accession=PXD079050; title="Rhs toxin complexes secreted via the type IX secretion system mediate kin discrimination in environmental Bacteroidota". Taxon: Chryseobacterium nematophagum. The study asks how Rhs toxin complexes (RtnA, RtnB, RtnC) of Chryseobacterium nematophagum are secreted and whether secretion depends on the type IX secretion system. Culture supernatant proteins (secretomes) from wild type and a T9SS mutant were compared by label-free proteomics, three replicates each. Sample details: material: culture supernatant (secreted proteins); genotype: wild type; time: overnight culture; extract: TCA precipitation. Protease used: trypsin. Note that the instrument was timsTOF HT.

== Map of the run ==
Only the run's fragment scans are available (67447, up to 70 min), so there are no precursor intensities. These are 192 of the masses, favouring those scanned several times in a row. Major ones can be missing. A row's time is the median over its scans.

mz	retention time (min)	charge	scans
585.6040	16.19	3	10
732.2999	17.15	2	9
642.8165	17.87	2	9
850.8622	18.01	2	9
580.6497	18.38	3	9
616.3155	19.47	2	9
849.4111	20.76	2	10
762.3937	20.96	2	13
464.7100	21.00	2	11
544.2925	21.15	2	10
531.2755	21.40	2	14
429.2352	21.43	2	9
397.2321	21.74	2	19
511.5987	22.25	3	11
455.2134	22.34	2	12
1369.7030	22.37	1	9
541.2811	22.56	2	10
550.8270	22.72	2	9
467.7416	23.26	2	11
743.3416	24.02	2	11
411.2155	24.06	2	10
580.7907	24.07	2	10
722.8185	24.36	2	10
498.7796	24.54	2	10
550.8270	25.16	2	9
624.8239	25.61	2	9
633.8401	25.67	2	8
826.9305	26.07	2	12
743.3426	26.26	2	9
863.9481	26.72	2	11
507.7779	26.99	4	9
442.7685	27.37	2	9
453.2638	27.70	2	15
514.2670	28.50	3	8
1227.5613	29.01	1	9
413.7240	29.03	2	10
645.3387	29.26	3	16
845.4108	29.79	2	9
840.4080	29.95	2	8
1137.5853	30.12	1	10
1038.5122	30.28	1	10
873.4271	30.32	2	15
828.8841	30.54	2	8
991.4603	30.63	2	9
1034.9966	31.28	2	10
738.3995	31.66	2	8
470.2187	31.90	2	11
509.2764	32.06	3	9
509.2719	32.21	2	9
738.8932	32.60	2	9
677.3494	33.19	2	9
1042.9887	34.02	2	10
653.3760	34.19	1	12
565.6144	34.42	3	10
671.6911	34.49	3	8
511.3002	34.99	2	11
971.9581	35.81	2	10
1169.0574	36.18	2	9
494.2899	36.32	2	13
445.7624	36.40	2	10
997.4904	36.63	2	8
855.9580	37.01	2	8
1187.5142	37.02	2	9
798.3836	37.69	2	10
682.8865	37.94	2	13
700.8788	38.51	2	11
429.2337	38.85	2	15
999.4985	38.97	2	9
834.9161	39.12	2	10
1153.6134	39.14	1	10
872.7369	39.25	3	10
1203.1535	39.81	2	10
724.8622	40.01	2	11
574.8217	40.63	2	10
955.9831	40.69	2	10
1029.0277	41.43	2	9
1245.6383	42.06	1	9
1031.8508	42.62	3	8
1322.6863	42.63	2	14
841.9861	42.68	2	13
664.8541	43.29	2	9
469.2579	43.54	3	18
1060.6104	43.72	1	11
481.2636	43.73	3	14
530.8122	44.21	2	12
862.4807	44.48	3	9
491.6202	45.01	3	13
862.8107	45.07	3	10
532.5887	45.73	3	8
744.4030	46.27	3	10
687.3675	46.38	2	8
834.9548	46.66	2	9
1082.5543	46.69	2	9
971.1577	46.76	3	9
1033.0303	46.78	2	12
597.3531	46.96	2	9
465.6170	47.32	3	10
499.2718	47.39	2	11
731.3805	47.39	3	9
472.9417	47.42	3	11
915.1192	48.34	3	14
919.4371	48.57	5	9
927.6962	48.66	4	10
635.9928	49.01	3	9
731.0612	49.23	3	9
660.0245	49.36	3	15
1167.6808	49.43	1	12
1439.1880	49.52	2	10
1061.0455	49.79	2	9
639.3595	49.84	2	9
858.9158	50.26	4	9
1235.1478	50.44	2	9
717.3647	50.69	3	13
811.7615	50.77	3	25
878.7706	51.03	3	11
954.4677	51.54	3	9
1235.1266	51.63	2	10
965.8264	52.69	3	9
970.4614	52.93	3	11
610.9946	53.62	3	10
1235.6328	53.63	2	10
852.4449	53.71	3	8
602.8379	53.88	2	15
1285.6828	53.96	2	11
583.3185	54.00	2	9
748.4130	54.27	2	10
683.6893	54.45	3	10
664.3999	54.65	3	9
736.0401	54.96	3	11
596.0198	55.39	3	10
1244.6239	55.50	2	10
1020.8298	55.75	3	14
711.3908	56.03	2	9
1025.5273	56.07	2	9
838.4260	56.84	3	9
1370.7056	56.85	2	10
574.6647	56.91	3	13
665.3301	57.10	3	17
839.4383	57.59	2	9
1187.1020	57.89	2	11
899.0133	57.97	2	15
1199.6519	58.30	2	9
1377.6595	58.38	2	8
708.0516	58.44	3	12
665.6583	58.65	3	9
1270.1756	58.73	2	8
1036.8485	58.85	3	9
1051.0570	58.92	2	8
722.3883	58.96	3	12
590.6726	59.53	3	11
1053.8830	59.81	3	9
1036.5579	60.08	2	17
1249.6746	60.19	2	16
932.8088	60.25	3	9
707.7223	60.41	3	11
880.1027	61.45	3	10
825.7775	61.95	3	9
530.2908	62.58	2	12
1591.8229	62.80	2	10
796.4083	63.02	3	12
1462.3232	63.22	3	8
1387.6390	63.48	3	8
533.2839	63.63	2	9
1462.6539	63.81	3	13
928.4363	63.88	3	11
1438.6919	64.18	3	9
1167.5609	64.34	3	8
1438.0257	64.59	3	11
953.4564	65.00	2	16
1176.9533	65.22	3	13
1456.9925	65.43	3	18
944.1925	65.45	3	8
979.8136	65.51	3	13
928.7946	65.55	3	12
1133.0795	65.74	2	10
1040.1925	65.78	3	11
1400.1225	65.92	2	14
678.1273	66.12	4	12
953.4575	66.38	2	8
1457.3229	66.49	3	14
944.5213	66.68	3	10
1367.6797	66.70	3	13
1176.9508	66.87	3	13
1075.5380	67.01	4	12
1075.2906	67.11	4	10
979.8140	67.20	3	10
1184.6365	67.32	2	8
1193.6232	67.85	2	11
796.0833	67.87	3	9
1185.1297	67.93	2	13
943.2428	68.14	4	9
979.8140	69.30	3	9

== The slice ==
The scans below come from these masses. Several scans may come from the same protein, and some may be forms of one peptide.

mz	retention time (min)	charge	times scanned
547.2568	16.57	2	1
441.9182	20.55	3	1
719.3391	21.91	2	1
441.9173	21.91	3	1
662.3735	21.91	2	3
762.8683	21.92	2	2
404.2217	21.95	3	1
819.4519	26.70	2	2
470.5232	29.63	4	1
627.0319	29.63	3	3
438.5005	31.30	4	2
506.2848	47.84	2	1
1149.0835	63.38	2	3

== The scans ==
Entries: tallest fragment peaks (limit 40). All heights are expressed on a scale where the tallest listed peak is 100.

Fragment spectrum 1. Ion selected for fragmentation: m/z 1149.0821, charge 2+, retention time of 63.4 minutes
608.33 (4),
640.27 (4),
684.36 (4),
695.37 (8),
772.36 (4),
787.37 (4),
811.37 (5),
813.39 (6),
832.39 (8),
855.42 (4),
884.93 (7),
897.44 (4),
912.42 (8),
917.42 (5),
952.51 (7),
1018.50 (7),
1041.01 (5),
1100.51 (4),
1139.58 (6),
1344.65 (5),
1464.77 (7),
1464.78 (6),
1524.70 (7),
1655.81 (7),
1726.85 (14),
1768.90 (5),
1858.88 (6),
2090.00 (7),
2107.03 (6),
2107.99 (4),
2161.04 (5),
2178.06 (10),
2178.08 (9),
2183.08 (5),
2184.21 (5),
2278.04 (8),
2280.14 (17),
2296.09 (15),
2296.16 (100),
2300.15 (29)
Fragment annotation: {"y5": 608.33, "y6 +S": 695.37, "y9 +GTV": 952.51, "y14": 1464.77, "b8": 832.39, "b13": 1344.65, "p-H2O^2": 1139.58, "p": 2296.16}
Likeliest peptide: NSGNQFAIANDIVGTVSLFNSK isolated at M+1 60%
Protein: Molybdopterin-binding protein (D1632_09080, A0A3M7LCN3), if the peptide is right

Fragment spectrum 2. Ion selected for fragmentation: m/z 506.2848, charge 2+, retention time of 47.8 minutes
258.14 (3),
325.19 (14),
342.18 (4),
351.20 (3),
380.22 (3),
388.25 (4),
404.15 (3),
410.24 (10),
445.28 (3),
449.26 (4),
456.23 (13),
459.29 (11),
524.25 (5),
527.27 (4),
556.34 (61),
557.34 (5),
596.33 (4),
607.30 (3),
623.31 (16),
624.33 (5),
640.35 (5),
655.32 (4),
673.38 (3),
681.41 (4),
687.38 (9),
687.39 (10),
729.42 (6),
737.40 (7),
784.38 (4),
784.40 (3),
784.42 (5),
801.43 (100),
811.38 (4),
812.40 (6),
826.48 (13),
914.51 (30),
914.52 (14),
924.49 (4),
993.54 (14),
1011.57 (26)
Fragment annotation: {"y3 +LQK": 388.25, "y4 +A": 459.29, "y5 +P": 556.34, "y6 +M": 687.38, "y7 +N": 801.43, "y8 +I": 914.51, "b3 +PIN": 325.19, "b4 +M": 456.23, "b7 +PAL": 737.40, "y2-NH3": 258.14, "y7-NH3": 784.40, "internal PALQ": 410.24}
Likeliest peptide: PINMPALQK 99%
Protein: Large ribosomal subunit protein bL19 (rplS, A0A3M7L7K1)

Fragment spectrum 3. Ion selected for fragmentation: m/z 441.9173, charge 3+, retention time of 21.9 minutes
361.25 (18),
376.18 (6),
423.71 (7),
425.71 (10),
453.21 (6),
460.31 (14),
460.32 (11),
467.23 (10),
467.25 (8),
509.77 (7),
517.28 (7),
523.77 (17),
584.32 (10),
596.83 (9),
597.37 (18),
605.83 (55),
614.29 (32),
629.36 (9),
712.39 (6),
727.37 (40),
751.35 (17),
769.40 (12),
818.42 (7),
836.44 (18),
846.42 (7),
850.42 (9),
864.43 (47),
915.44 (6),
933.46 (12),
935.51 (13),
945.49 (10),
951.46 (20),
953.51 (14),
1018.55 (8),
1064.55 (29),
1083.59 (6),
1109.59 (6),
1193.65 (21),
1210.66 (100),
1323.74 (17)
Fragment annotation: {"y3 +TLK": 361.25, "y4 +V": 460.31, "y5 +H": 597.37, "y6 +D": 712.39, "y9 +PGS": 953.51, "y11 +TR": 1210.66, "y11^2": 605.83, "b7": 727.37, "b8 +H": 864.43, "b10 +VT": 1064.55, "y9-H2O": 935.51, "y11-H2O^2": 596.83, "b8-H2O": 846.42, "b8-H2O^2": 423.71, "b9-H2O": 945.49, "b10-H2O^2": 523.77, "a8": 836.44, "p": 1323.74, "internal DHVT": 453.21}
Likeliest peptide: ITRPGSDHVTLK 99%
Protein: Serine endopeptidase (D1632_07805, A0A3M7LDB4)

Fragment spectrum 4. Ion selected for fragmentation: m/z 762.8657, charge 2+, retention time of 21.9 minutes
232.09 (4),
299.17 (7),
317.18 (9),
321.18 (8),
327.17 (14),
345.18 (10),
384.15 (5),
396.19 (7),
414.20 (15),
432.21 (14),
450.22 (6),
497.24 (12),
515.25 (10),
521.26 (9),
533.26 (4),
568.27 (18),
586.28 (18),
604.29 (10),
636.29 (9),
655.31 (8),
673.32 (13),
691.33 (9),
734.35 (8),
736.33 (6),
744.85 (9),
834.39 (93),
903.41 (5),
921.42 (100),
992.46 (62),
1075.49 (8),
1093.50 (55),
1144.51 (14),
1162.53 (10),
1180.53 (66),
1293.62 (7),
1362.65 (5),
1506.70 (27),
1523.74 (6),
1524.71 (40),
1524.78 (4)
Fragment annotation: {"y3 +SSK": 321.18, "y4 +E": 450.22, "y5 +A": 521.26, "y6 +D": 636.29, "y8 +PT": 834.39, "y9 +S": 921.42, "y10 +A": 992.46, "y11 +T": 1093.50, "y12 +S": 1180.53, "y13 +L": 1293.62, "b3 +SGS": 232.09, "b4 +L": 345.18, "b5 +S": 432.21, "b6 +T": 533.26, "b7 +A": 604.29, "b8 +S": 691.33, "b12": 1075.49, "y9-H2O": 903.41, "y12-H2O": 1162.53, "y14-H2O": 1362.65, "b4-H2O": 327.17, "b5-H2O": 414.20, "b6-H2O": 515.25, "b7-H2O": 586.28, "b8-H2O": 673.32, "a4": 317.18, "p": 1524.71}
Likeliest peptide: SGSLSTASPTDAESSK 90%
Protein: Serine endopeptidase (D1632_07805, A0A3M7LDB4)

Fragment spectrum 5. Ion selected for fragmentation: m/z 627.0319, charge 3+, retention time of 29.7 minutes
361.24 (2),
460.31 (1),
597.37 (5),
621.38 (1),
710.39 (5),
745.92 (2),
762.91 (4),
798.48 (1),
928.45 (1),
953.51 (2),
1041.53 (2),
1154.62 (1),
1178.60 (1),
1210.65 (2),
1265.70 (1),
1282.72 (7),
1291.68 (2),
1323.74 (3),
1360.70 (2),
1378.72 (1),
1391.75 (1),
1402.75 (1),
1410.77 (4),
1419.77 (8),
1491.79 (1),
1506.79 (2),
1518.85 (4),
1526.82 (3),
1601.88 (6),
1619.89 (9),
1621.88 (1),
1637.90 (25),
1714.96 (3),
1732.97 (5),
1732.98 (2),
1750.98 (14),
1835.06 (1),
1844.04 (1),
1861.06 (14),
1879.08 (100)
Relative to scan 3, this peptide measures about 555.34 Da heavier. Recurring here: scan 3's y3, y4, y5, y9 and y11. Moved by the same mass: that scan's b7 to 1282.72 (b12 here), b8 to 1419.77 (b13 here), b10 to 1619.89 (b15 here).
Fragment annotation: {"y3 +TLK": 361.24, "y4 +V": 460.31, "y5 +H": 597.37, "y9": 953.51, "y11 +TR": 1210.65, "y12 +I": 1323.74, "y13 +S": 1410.77, "y14^2 +N": 762.91, "y15 +L": 1637.90, "y16 +L": 1750.98, "b12": 1282.72, "b13 +H": 1419.77, "b13^2": 710.39, "b14 +V": 1518.85, "b15 +T": 1619.89, "b16 +L": 1732.97, "b12-NH3": 1265.70, "b13-NH3": 1402.75, "b15-H2O": 1601.88, "b16-H2O": 1714.96, "p": 1879.08}
Likeliest peptide: KLLNSITRPGSDHVTLK 99%
Protein: Serine endopeptidase (D1632_07805, A0A3M7LDB4)

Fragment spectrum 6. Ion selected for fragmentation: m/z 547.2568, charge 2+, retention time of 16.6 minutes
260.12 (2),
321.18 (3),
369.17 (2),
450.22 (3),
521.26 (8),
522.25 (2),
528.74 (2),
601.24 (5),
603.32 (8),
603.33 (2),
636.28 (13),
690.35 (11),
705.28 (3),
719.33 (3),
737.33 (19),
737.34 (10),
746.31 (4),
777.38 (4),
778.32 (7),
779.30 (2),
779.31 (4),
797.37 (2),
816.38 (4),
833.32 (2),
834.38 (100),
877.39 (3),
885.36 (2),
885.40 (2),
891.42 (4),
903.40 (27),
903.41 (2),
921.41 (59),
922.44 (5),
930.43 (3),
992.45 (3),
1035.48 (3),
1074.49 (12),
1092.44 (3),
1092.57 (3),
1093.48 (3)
Compared with scan 4, this peptide measures about 431.22 Da lighter. Shared peaks include that scan's y3, y4, y5, y6, y8, y9 and y10.
Fragment annotation: {"y3 +SSK": 321.18, "y4 +E": 450.22, "y5 +A": 521.26, "y6 +D": 636.28, "y7 +T": 737.33, "y7^2": 369.17, "y8 +P": 834.38, "y9 +S": 921.41, "y10 +A": 992.45, "b3 +TAS": 260.12, "y8-H2O": 816.38, "y9-H2O": 903.40, "internal PTDAES": 601.24}
Likeliest peptide: TASPTDAESSK 99%
Protein: Serine endopeptidase (D1632_07805, A0A3M7LDB4)

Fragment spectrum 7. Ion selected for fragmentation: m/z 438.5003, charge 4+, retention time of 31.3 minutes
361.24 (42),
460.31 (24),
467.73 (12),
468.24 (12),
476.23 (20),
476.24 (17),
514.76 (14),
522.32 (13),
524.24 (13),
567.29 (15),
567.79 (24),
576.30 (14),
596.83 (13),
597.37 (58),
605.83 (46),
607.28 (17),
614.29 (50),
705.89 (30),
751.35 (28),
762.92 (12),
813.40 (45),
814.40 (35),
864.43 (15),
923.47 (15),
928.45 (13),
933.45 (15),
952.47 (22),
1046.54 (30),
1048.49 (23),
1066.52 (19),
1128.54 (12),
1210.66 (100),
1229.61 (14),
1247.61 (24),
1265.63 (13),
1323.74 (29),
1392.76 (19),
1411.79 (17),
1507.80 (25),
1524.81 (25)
Against scan 5, this peptide measures about 128.10 Da lighter. The peaks in common include that scan's y3, y4, y5, y11, y12 and y14^2.
Fragment annotation: {"y3 +TLK": 361.24, "y4 +V": 460.31, "y5 +H": 597.37, "y11": 1210.66, "y11^2": 605.83, "y12 +I": 1323.74, "y13^2 +S": 705.89, "y14 +N": 1524.81, "y14^2": 762.92, "y11-H2O^2": 596.83, "y13-H2O": 1392.76, "y14-NH3": 1507.80}
Likeliest peptide: LLNSITRPGSDHVTLK 90%
Protein: Serine endopeptidase (D1632_07805, A0A3M7LDB4)

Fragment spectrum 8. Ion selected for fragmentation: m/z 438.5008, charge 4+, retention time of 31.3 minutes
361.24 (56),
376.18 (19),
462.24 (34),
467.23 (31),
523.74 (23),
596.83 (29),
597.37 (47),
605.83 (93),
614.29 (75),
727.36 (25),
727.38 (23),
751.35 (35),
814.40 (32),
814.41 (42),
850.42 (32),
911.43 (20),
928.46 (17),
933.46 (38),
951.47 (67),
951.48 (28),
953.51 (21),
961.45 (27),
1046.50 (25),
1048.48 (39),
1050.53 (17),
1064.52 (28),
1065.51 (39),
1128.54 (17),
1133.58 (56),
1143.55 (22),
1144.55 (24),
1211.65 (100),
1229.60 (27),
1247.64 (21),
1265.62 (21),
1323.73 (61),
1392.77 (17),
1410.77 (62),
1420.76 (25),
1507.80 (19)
Same precursor as scan 7 and at about the same time. Shared peaks include scan 7's y3, y5, y11^2 and y12.
Fragment annotation: {"y3 +TLK": 361.24, "y5 +HV": 597.37, "y9": 953.51, "y11^2 +TR": 605.83, "y12 +I": 1323.73, "y13 +S": 1410.77, "y11-H2O^2": 596.83, "y13-H2O": 1392.77, "y14-NH3": 1507.80}
Likeliest peptide: LLNSITRPGSDHVTLK 90%
Protein: Serine endopeptidase (D1632_07805, A0A3M7LDB4)

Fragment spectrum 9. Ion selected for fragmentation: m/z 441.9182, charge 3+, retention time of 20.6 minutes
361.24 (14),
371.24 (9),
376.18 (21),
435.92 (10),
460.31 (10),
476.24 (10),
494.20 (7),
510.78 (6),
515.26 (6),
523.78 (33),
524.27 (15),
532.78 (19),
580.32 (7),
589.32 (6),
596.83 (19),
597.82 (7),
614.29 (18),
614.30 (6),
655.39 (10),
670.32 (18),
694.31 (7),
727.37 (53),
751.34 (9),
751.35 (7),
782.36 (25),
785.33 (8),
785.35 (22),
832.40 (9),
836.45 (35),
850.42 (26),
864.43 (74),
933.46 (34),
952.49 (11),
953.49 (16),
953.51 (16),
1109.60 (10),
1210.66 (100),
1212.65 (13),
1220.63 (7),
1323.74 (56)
Same precursor as scan 3. The peaks in common include scan 3's b7, b8, y3, y4, y9 and y11.
Fragment annotation: {"y3 +TLK": 361.24, "y4 +V": 460.31, "y9": 953.51, "y10 +R": 1109.60, "y11 +T": 1210.66, "b3 +ITR": 371.24, "b7": 727.37, "b8 +H": 864.43, "b10^2 +VT": 532.78, "b11^2 +L": 589.32, "y11-H2O^2": 596.83, "b10-H2O^2": 523.78, "b10-NH3^2": 524.27, "b11-H2O^2": 580.32, "p-H2O^3": 435.92, "p": 1323.74, "internal PGSDH": 494.20}
Likeliest peptide: ITRPGSDHVTLK 99%
Protein: Serine endopeptidase (D1632_07805, A0A3M7LDB4)

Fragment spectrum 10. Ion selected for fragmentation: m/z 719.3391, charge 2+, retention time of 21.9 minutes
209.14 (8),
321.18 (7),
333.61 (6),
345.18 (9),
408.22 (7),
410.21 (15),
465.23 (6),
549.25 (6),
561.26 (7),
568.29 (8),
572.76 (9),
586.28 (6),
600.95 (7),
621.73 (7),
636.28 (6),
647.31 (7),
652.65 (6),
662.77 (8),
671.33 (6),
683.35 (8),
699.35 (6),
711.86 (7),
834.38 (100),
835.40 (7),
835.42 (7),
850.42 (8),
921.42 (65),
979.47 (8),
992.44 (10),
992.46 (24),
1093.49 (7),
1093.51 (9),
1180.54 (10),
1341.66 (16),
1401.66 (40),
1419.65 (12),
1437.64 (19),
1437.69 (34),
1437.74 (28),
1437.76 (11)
Compared with scan 4, the neutral mass is about 87.05 Da lighter. Recurring here: that scan's y3, y6, y8, y9, y10, y11 and y12.
Fragment annotation: {"y3 +SSK": 321.18, "y6 +DAE": 636.28, "y8 +PT": 834.38, "y9 +S": 921.42, "y10 +A": 992.46, "y11 +T": 1093.49, "y12 +S": 1180.54, "y13^2 +L": 647.31, "b4": 345.18, "b7-H2O": 586.28}
Likeliest peptide: GSLSTASPTDAESSK 99%
Protein: Serine endopeptidase (D1632_07805, A0A3M7LDB4)

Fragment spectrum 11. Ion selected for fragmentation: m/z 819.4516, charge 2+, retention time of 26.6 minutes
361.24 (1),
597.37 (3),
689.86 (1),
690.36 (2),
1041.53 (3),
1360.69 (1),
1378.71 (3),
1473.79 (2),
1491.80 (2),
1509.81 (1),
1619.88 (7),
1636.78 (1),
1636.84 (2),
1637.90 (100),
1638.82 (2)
Against scan 5, the neutral mass is about 241.19 Da lighter. The peaks in common include scan 5's y3 and y5. Shifted by that mass: scan 5's b12 to 1041.53 (b10 here), b15 to 1378.71 (b13 here), b16 to 1491.80 (b14 here).
Fragment annotation: {"y3 +TLK": 361.24, "y5 +HV": 597.37, "b10": 1041.53, "b13 +HVT": 1378.71, "b13^2": 689.86, "b14 +L": 1491.80, "b13-H2O": 1360.69, "b14-H2O": 1473.79, "p": 1637.90, "b13^2 isotope": 690.36}
Likeliest peptide: LNSITRPGSDHVTLK 90%
Protein: Serine endopeptidase (D1632_07805, A0A3M7LDB4)

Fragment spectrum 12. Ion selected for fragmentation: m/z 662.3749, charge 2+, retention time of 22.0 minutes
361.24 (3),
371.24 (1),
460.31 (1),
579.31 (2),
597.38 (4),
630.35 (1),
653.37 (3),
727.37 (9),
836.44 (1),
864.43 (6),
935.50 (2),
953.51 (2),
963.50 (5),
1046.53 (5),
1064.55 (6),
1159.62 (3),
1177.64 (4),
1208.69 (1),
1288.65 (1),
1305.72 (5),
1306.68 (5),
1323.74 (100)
The same neutral mass as scan 9, in a different charge state. Recurring here: that scan's b3, b7, b8, y3, y4 and y9.
Fragment annotation: {"y3 +TLK": 361.24, "y4 +V": 460.31, "y5 +H": 597.38, "y9": 953.51, "b3 +ITR": 371.24, "b7": 727.37, "b8 +H": 864.43, "b9 +V": 963.50, "b10 +T": 1064.55, "b11 +L": 1177.64, "y9-H2O": 935.50, "b10-H2O": 1046.53, "b11-H2O": 1159.62, "a8": 836.44, "p-H2O^2": 653.37, "p": 1323.74}
Likeliest peptide: ITRPGSDHVTLK 99%
Protein: Serine endopeptidase (D1632_07805, A0A3M7LDB4)

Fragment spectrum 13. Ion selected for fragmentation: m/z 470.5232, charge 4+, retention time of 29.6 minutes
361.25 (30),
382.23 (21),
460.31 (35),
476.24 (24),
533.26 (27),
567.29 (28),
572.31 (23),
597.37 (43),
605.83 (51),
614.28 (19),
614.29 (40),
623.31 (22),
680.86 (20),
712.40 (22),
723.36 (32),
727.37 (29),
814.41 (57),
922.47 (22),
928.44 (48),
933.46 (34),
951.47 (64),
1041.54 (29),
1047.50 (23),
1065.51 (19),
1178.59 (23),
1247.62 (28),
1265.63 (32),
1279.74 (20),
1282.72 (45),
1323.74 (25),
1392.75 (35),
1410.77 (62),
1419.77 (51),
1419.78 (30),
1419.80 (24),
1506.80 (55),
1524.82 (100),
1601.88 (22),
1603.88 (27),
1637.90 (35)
The same neutral mass as scan 5, in a different charge state and at about the same time. Shared peaks include that scan's b12, b13, y3, y4, y5, y12, y13 and y15.
Fragment annotation: {"y3 +TLK": 361.25, "y4 +V": 460.31, "y5 +H": 597.37, "y6 +D": 712.40, "y11^2": 605.83, "y12 +I": 1323.74, "y13 +S": 1410.77, "y14 +N": 1524.82, "y15 +L": 1637.90, "b12": 1282.72, "b13 +H": 1419.77, "y13-H2O": 1392.75, "y14-H2O": 1506.80, "b15-H2O": 1601.88}
Likeliest peptide: KLLNSITRPGSDHVTLK 99%
Protein: Serine endopeptidase (D1632_07805, A0A3M7LDB4)

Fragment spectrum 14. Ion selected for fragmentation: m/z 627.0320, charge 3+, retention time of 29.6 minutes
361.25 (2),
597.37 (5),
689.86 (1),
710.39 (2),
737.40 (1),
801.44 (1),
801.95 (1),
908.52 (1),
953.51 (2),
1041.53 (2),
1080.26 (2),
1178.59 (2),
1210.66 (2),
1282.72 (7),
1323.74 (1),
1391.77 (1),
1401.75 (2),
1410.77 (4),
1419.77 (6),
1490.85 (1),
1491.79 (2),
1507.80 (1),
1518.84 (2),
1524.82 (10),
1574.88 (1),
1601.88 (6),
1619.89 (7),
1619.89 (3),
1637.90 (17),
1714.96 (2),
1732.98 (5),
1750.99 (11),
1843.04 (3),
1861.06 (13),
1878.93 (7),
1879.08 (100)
Same precursor as scan 5 and at about the same time. The peaks in common include that scan's y3, y5, y9, y11, y12, y13, y15 and y16.
Fragment annotation: {"y3 +TLK": 361.25, "y5 +HV": 597.37, "y9": 953.51, "y11 +TR": 1210.66, "y12 +I": 1323.74, "y13 +S": 1410.77, "y14 +N": 1524.82, "y15 +L": 1637.90, "y16 +L": 1750.99, "b12": 1282.72, "b13 +H": 1419.77, "b13^2": 710.39, "b14 +V": 1518.84, "b15 +T": 1619.89, "b16 +L": 1732.98, "b15-H2O": 1601.88, "b15-H2O^2": 801.44, "b16-H2O": 1714.96, "a13": 1391.77, "a14": 1490.85, "p": 1879.08}
Likeliest peptide: KLLNSITRPGSDHVTLK 99%
Protein: Serine endopeptidase (D1632_07805, A0A3M7LDB4)

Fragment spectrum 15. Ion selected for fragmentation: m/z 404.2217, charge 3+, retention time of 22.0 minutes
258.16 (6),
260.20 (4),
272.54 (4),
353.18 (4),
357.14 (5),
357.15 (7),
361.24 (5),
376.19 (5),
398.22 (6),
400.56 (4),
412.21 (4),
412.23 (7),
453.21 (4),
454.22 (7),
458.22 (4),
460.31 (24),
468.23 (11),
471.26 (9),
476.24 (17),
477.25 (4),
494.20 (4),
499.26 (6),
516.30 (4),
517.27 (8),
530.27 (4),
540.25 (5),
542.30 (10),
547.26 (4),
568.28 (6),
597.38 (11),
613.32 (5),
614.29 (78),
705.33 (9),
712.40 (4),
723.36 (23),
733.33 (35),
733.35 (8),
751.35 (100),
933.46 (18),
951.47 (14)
Relative to scan 3, this peptide measures about 113.09 Da lighter. Recurring here: that scan's y3, y4, y5 and y6. Shifted by that mass: scan 3's b7 to 614.29 (b6 here), b8 to 751.35 (b7 here), b10 to 951.47 (b9 here).
Fragment annotation: {"y2 +LK": 260.20, "y3 +T": 361.24, "y4 +V": 460.31, "y5 +H": 597.38, "y6 +D": 712.40, "y9^2 +PGS": 477.25, "b2 +TR": 258.16, "b4 +PG": 412.23, "b5 +S": 499.26, "b6 +D": 614.29, "b7 +H": 751.35, "b9 +VT": 951.47, "b9^2": 476.24, "b7-H2O": 733.33, "b9-H2O": 933.46, "a7": 723.36, "p-H2O^3": 398.22, "internal DHVT": 453.21, "internal PGSDH": 494.20}
Likeliest peptide: TRPGSDHVTLK 99%
Protein: Serine endopeptidase (D1632_07805, A0A3M7LDB4)

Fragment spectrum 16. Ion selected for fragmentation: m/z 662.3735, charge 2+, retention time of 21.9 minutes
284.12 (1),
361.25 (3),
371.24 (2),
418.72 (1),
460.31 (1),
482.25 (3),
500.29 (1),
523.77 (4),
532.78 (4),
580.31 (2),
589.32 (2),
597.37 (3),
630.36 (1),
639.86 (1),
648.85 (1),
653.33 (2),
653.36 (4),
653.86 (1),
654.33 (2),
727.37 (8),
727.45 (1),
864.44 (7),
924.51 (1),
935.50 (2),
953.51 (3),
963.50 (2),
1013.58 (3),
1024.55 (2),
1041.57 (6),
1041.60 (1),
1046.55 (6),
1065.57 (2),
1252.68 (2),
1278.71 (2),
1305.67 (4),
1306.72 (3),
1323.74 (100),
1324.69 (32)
The same neutral mass as scan 9, in a different charge state. The peaks in common include scan 9's b3, b7, b8, b10^2, b11^2, y3, y4 and y9.
Fragment annotation: {"y3 +TLK": 361.25, "y4 +V": 460.31, "y5 +H": 597.37, "y9": 953.51, "b3 +ITR": 371.24, "b7": 727.37, "b8 +H": 864.44, "b9 +V": 963.50, "b9^2": 482.25, "b10^2 +T": 532.78, "b11^2 +L": 589.32, "y9-H2O": 935.50, "b10-H2O": 1046.55, "b10-H2O^2": 523.77, "b11-H2O^2": 580.31, "p-H2O^2": 653.36, "p-NH3^2": 653.86, "p": 1323.74}
Likeliest peptide: ITRPGSDHVTLK 99%
Protein: Serine endopeptidase (D1632_07805, A0A3M7LDB4)

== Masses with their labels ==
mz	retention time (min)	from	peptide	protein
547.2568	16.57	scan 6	TASPTDAESSK	Serine endopeptidase (A0A3M7LDB4)
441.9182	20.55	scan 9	ITRPGSDHVTLK	Serine endopeptidase (A0A3M7LDB4)
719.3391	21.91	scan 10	GSLSTASPTDAESSK	Serine endopeptidase (A0A3M7LDB4)
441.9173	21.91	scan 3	ITRPGSDHVTLK	Serine endopeptidase (A0A3M7LDB4)
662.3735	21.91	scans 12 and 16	ITRPGSDHVTLK	Serine endopeptidase (A0A3M7LDB4)
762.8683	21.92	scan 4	SGSLSTASPTDAESSK	Serine endopeptidase (A0A3M7LDB4)
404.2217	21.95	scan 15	TRPGSDHVTLK	Serine endopeptidase (A0A3M7LDB4)
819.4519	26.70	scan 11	LNSITRPGSDHVTLK	Serine endopeptidase (A0A3M7LDB4)
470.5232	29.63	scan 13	KLLNSITRPGSDHVTLK	Serine endopeptidase (A0A3M7LDB4)
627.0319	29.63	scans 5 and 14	KLLNSITRPGSDHVTLK	Serine endopeptidase (A0A3M7LDB4)
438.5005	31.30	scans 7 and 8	LLNSITRPGSDHVTLK	Serine endopeptidase (A0A3M7LDB4)
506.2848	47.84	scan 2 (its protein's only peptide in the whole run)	PINMPALQK	rplS (rests on one peptide)
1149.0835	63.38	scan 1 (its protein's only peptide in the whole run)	NSGNQFAIANDIVGTVSLFNSK isolated at M+1 (uncertain)	Molybdopterin-binding protein (A0A3M7LCN3), if the peptide is right (rests on one peptide)

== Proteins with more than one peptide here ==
- Scans 3, 4, 5, 6, 7, 8, 9, 10, 11, 12, 13, 14, 15 and 16: 8 peptides of Serine endopeptidase (D1632_07805, A0A3M7LDB4). These scans cover residues 30-61 of its 73 residues.